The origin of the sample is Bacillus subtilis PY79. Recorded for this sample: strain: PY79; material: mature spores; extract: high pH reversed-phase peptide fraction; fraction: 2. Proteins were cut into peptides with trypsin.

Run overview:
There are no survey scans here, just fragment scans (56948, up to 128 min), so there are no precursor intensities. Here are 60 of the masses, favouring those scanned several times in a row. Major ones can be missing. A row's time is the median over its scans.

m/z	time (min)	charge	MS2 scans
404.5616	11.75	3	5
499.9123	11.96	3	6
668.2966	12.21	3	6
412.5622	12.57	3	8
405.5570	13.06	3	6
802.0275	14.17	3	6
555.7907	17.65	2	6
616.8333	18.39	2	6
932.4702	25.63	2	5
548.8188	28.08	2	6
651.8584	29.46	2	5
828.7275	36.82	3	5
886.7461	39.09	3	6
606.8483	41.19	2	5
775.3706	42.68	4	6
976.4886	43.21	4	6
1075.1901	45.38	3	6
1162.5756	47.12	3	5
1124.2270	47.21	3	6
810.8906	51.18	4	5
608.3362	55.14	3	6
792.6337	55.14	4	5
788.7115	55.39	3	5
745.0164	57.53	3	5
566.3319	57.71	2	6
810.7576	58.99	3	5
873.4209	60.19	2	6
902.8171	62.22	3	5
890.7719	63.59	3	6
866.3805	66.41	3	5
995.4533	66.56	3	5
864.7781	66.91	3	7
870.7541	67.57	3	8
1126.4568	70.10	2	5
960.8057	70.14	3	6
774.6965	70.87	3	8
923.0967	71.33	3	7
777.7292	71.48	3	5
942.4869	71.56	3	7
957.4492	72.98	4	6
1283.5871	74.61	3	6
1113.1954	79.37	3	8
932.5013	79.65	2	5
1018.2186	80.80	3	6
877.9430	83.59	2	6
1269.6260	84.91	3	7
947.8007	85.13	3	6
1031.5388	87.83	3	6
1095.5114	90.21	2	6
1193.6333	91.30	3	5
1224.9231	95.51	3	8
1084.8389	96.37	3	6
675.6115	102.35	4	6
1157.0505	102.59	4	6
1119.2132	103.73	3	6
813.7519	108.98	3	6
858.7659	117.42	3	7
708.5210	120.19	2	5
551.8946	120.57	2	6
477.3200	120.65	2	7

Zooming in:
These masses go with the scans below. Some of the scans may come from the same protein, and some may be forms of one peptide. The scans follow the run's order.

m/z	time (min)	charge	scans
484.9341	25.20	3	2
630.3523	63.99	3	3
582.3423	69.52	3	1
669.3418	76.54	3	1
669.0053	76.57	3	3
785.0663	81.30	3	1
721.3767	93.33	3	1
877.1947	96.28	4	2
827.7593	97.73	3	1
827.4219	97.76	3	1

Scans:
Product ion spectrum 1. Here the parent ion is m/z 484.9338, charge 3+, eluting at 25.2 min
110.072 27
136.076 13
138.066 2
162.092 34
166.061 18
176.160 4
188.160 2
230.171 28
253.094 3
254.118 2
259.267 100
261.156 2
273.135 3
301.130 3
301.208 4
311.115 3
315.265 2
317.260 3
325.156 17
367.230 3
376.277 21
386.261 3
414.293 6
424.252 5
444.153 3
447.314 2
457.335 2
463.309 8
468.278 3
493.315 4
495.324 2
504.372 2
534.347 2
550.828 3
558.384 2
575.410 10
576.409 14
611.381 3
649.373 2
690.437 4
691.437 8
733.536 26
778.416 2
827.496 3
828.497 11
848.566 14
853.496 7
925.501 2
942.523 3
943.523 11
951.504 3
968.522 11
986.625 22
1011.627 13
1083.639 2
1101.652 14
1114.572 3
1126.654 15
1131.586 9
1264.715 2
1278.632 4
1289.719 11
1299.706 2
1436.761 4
Fragment matches: none
Peptide call: unassigned

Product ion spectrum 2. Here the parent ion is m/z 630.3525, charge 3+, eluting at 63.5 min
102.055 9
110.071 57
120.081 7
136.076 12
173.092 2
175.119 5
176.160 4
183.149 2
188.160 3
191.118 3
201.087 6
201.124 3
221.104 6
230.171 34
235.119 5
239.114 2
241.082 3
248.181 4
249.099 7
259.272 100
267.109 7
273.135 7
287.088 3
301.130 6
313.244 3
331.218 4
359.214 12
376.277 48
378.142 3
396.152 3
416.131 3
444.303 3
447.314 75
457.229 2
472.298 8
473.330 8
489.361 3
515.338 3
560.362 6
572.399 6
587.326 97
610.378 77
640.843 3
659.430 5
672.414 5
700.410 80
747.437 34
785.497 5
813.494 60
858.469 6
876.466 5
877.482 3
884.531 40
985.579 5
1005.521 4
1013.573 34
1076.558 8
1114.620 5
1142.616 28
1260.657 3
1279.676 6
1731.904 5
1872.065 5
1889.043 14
Fragment matches: y1 376.277, y2 447.314, y3 610.378, y4 747.437, y6 1005.521, y7 1076.558, b1 359.214, b2 472.298, b3 587.326, b4 700.410, b5 813.494, b6 884.531, b7 1013.573, b8 1142.616, b9 1279.676, y5-H2O 858.469, a1 331.218, a2 444.303, a4 672.414, a5 785.497, a7 985.579, a8 1114.620, p 1889.043, internal AE-CO 173.092, internal AE 201.087, internal EH-CO 239.114, internal EH-H2O 249.099, internal EH 267.109, internal HY-CO 273.135, internal HY 301.130, internal EEH-H2O 378.142, internal EEH 396.152, imm. E 102.055, imm. H 110.071, imm. Y 136.076, whole tag 230.171
Peptide call: [TMT6plex]-EIDILAEEHYAK[TMT6plex]
Confidence: near certain

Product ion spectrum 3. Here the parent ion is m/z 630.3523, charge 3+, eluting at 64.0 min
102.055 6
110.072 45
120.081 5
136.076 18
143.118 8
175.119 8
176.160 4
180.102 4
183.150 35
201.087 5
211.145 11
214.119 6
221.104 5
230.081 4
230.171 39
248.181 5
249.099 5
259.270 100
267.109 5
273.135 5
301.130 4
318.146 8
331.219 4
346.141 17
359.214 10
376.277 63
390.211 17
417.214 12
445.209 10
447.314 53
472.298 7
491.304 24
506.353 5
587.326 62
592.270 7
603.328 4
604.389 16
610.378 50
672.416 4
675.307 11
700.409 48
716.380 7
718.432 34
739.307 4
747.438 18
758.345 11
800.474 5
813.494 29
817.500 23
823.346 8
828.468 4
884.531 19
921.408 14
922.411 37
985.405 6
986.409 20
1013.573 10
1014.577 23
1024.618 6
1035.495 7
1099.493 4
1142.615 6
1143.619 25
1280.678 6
Same precursor as scan 2. Shared peaks include that scan's b5, b6, b7, b8, y1, y2, y3 and y4.
Fragment matches: y1 376.277, y2 447.314, y3 610.378, y4 747.438, b1 359.214, b2 472.298, b3 587.326, b4 700.409, b5 813.494, b6 884.531, b7 1013.573, b8 1142.615, a1 331.219, a4 672.416, internal AE 201.087, internal EH-H2O 249.099, internal EH 267.109, internal HY-CO 273.135, internal HY 301.130, imm. E 102.055, imm. H 110.072, imm. Y 136.076, whole tag 230.171
Peptide call: [TMT6plex]-EIDILAEEHYAK[TMT6plex]
Confidence: near certain

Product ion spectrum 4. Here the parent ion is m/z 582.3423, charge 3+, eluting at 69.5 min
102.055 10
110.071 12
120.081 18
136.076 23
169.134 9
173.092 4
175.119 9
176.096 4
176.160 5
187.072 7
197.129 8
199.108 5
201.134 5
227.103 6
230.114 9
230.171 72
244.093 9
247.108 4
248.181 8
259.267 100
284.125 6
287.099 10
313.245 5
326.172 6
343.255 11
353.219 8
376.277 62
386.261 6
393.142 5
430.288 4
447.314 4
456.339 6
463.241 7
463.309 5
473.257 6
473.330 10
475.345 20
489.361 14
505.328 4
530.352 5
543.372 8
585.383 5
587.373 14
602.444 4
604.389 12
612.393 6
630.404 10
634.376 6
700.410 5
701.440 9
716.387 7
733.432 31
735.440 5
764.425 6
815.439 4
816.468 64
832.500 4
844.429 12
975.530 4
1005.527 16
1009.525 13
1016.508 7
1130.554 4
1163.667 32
Fragment matches: y1 376.277, y2 475.345, y3 604.389, y4 733.432, y5 832.500, b1 343.255, b2 430.288, b3 543.372, b4 630.404, b5 701.440, b6 816.468, b4-H2O 612.393, internal ADP 284.125, internal PVE 326.172, imm. E 102.055, whole tag 230.171
Peptide call: [TMT6plex]-ISLSADPVEEVK[TMT6plex]
Confidence: near certain

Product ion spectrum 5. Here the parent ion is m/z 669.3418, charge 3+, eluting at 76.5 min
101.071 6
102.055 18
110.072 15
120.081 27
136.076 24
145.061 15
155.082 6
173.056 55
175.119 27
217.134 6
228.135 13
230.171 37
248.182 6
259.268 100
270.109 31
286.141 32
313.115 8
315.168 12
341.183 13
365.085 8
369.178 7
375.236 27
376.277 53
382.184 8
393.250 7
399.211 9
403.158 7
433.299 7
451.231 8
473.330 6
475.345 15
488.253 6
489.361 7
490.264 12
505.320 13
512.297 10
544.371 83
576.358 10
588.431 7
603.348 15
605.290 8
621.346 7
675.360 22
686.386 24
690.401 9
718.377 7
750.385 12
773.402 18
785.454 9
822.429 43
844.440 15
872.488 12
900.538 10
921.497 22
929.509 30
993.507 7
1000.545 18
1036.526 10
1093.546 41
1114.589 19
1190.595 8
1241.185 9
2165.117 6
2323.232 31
Fragment matches: y1 175.119, y5 605.290, y6 718.377, b5 773.402, b6 844.440, imm. Q 101.071, imm. E 102.055, whole tag 230.171
Peptide call: [TMT6plex]-AQTNEAMEALIAETER
Confidence: very likely

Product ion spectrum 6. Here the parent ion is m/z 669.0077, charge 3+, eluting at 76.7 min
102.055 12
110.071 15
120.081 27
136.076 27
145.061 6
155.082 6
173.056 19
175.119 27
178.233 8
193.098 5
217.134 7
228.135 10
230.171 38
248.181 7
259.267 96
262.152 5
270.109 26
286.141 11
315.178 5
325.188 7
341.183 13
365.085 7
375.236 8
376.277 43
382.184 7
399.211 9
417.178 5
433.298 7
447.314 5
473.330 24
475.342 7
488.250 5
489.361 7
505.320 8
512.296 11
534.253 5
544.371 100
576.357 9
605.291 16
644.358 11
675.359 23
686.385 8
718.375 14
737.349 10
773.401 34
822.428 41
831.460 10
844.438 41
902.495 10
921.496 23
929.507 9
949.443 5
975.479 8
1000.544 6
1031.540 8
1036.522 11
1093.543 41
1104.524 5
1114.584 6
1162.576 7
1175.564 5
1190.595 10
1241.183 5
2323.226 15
Fragment matches: y1 175.119, y4 534.253, y5 605.291, y6 718.375, y7 831.460, y8 902.495, y9 1031.540, y10 1162.576, b4 644.358, imm. E 102.055, whole tag 230.171
Peptide call: [TMT6plex]-AQTNQAMEALIAETER
Confidence: very likely

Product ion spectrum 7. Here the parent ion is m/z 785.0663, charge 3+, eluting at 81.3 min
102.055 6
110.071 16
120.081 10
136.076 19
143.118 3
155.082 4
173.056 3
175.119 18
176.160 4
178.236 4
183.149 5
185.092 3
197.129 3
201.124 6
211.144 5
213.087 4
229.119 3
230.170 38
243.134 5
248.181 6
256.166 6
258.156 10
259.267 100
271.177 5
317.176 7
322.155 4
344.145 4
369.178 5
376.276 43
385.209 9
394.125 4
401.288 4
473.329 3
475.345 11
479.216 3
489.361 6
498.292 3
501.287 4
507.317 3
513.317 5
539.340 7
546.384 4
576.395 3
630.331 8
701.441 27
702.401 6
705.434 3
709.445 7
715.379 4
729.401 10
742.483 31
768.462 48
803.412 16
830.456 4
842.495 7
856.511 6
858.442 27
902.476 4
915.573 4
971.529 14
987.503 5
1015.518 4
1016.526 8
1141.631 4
Fragment matches: y1 376.276, y2 475.345, y3 546.384, y4 709.445, y5 856.511, b2 229.119, b3 344.145, a2 201.124, imm. E 102.055, imm. H 110.071, imm. F 120.081, imm. Y 136.076, whole tag 230.170
Peptide call: LDDPLVTTGGEDFHFYAVK[TMT6plex]
Confidence: very likely

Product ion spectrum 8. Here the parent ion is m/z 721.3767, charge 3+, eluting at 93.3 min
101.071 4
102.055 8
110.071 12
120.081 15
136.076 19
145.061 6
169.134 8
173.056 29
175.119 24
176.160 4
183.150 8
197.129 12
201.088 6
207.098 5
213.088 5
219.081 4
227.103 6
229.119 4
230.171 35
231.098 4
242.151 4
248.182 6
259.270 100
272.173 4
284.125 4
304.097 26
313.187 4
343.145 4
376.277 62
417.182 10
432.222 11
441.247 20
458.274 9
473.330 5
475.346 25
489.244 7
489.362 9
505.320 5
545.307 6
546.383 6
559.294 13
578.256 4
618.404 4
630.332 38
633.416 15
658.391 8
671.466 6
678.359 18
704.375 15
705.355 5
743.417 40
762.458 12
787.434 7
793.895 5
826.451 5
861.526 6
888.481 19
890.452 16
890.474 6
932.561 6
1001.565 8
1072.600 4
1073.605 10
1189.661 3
Fragment matches: y1 175.119, y4 432.222, y5 545.307, y6 658.391, y7 787.434, y8 888.481, y9 1001.565, y10 1072.600, b3 559.294, b4 630.332, b5 743.417, b6 890.452, b6-CH4SO 826.451, internal IGA 242.151, imm. E 102.055, whole tag 230.171
Peptide call: [TMT6plex]-EAEAIM[Oxidation]AEAITEIIGAER
Confidence: near certain

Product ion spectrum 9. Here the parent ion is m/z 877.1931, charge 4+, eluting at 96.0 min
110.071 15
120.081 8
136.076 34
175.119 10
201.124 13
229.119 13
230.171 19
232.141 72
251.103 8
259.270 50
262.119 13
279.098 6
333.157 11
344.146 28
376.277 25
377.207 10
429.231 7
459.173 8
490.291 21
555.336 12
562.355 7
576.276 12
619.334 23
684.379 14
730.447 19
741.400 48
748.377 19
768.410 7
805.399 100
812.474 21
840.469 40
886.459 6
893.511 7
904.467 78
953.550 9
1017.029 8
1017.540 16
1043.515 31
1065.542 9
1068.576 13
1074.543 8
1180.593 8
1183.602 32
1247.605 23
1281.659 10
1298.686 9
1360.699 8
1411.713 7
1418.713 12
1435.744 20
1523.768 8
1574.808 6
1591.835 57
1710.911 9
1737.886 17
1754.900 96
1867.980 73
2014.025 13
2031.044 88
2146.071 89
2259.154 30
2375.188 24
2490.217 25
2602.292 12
Fragment matches: y1 175.119, y2 232.141, y5 576.276, y9 1043.515, y11 1298.686, y12 1435.744, y14 1591.835, y15 1754.900, y16 1867.980, y17 2031.044, y18 2146.071, y19 2259.154, y22 2602.292, b1 377.207, b2 490.291, b3 619.334, b4 748.377, b5 805.399, b6 904.467, b9 1247.605, b10 1360.699, y11-NH3 1281.659, y12-NH3 1418.713, y14-NH3 1574.808, y15-NH3 1737.886, y17-NH3 2014.025, b3-CH4SO 555.336, b4-CH4SO 684.379, b5-CH4SO 741.400, b6-CH4SO 840.469, b6-H2O 886.459, b7-CH4SO 953.550, b8-CH4SO 1068.576, b9-CH4SO 1183.602, b11-CH4SO 1411.713, internal LD-CO 201.124, internal LD 229.119, internal N[Deamidated]Y-CO 251.103, internal N[Deamidated]Y 279.098, internal LDD 344.146, internal DDIN[Deamidated] 459.173, imm. H 110.071, imm. Y 136.076, whole tag 230.171
Peptide call: [TMT6plex]-M[Oxidation]IEEGVLDDIN[Deamidated]YLYGVHVRPIQETQN[Deamidated]GR
Confidence: very likely
Competing matches: [TMT6plex]-M[Oxidation]IEEGVLDDINYLYGVHVRPIQETQN[Deamidated]GR via the M+1 peak (long shot)

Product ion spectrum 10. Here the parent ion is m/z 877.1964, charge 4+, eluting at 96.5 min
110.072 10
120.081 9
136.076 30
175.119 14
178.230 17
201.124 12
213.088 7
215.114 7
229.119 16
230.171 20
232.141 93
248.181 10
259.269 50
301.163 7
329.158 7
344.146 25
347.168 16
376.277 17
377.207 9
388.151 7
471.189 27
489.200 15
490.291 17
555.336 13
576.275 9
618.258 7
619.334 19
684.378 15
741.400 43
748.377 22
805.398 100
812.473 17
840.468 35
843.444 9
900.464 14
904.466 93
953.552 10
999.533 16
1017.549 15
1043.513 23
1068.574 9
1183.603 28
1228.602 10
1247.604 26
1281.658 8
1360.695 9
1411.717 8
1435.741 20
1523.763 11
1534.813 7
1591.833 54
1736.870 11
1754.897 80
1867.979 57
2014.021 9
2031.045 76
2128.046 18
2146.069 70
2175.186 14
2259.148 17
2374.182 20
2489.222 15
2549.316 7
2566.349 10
Fragment matches: y1 175.119, y2 232.141, y3 347.168, y5 576.275, y9 1043.513, y12 1435.741, y13 1534.813, y14 1591.833, y15 1754.897, y16 1867.979, y17 2031.045, b1 377.207, b2 490.291, b3 619.334, b4 748.377, b5 805.398, b6 904.466, b7 1017.549, b9 1247.604, b10 1360.695, y2-NH3 215.114, y3-H2O 329.158, y11-NH3 1281.658, y17-NH3 2014.021, y18-NH3 2128.046, b3-CH4SO 555.336, b4-CH4SO 684.378, b5-CH4SO 741.400, b6-CH4SO 840.468, b7-CH4SO 953.552, b7-H2O 999.533, b8-CH4SO 1068.574, b9-CH4SO 1183.603, internal LD-CO 201.124, internal LD 229.119, internal LDD 344.146, imm. H 110.072, imm. Y 136.076, whole tag 230.171
Peptide call: [TMT6plex]-M[Oxidation]IEEGVLDDINYLYGVHVRPIQETQN[Deamidated]GR via the M+1 peak
Confidence: likely
Competing matches: [TMT6plex]-M[Oxidation]IEEGVLDDIN[Deamidated]YLYGVHVRPIQETQN[Deamidated]GR (long shot)

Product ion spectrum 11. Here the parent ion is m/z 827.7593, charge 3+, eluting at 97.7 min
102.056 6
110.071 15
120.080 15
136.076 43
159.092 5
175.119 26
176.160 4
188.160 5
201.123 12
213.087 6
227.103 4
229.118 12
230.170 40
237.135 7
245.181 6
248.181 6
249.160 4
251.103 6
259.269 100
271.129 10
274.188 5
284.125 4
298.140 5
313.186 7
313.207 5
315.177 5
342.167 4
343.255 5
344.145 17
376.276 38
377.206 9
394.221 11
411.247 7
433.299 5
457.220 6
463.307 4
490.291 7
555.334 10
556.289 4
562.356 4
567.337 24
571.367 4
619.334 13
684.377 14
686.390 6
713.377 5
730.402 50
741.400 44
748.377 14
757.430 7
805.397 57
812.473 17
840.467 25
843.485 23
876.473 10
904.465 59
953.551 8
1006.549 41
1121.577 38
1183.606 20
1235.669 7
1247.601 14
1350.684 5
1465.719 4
Fragment matches: y1 175.119, y2 274.188, y3 411.247, y5 567.337, y6 730.402, y7 843.485, y8 1006.549, y9 1121.577, b1 377.206, b2 490.291, b3 619.334, b4 748.377, b5 805.397, b6 904.465, b9 1247.601, y3-NH3 394.221, y6-NH3 713.377, b3-CH4SO 555.334, b4-CH4SO 684.377, b5-CH4SO 741.400, b6-CH4SO 840.467, b7-CH4SO 953.551, b9-CH4SO 1183.606, a6 876.473, internal LD-CO 201.123, internal LD 229.118, internal VH 237.135, internal LDD 344.145, internal YGVH 457.220, imm. E 102.056, imm. H 110.071, imm. Y 136.076, whole tag 230.170
Peptide call: [TMT6plex]-M[Oxidation]IEEGVLDDIDYLYGVHVR
Confidence: near certain

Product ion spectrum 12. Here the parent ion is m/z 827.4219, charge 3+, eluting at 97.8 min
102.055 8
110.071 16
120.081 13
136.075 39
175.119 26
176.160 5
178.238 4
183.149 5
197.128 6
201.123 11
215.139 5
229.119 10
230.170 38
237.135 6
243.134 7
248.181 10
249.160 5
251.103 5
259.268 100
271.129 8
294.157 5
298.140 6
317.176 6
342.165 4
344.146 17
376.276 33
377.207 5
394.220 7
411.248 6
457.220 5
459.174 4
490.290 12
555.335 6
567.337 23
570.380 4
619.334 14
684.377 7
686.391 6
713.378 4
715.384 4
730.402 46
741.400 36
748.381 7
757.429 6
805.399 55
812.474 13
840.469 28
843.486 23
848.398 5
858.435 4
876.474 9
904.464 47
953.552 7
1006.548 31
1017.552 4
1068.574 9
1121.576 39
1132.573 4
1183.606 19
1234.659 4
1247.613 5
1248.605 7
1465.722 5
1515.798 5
Compared with scan 9, the neutral mass is about 1025.50 Da lighter. The peaks in common include that scan's b1, b2, b3, b4, b5, b6, b9 and y1.
Fragment matches: y1 175.119, y3 411.248, y5 567.337, y6 730.402, y7 843.486, y8 1006.548, b1 377.207, b2 490.290, b3 619.334, b4 748.381, b5 805.399, b6 904.464, b7 1017.552, b8 1132.573, b9 1247.613, y3-NH3 394.220, y6-NH3 713.378, b3-CH4SO 555.335, b4-CH4SO 684.377, b5-CH4SO 741.400, b6-CH4SO 840.469, b7-CH4SO 953.552, b8-CH4SO 1068.574, b9-CH4SO 1183.606, a6 876.474, internal LD-CO 201.123, internal IE-CO 215.139, internal LD 229.119, internal VH 237.135, internal IE 243.134, internal GVH 294.157, internal LDD 344.146, internal YGVH 457.220, imm. E 102.055, imm. H 110.071, imm. Y 136.075, whole tag 230.170
Peptide call: [TMT6plex]-M[Oxidation]IEEGVLDDINYLYGVHVR
Confidence: very likely

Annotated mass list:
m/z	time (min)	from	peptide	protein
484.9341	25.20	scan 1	no label	-
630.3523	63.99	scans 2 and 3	[TMT6plex]-EIDILAEEHYAK[TMT6plex]	ispG
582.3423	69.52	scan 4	[TMT6plex]-ISLSADPVEEVK[TMT6plex]	ispG
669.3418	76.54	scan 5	[TMT6plex]-AQTNEAMEALIAETER	amhX
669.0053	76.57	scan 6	[TMT6plex]-AQTNQAMEALIAETER	a variant or close relative of amhX
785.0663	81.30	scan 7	LDDPLVTTGGEDFHFYAVK[TMT6plex]	amhX
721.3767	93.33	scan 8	[TMT6plex]-EAEAIM[Oxidation]AEAITEIIGAER	amhX
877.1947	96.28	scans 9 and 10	[TMT6plex]-M[Oxidation]IEEGVLDDIN[Deamidated]YLYGVHVRPIQETQN[Deamidated]GR	a variant or close relative of amhX
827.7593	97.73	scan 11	[TMT6plex]-M[Oxidation]IEEGVLDDIDYLYGVHVR	amhX
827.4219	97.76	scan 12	[TMT6plex]-M[Oxidation]IEEGVLDDINYLYGVHVR	a variant or close relative of amhX

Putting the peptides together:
- Scans 2, 3 and 4: 2 peptides of 4-hydroxy-3-methylbut-2-en-1-yl diphosphate synthase (flavodoxin) (ispG, P54482). These scans cover residues 238-249 and 351-362 of its 377 residues.
- Scans 5, 6, 7, 8, 9, 10, 11 and 12: 7 peptides of Amidohydrolase AmhX (amhX, P54983) or of its close relatives.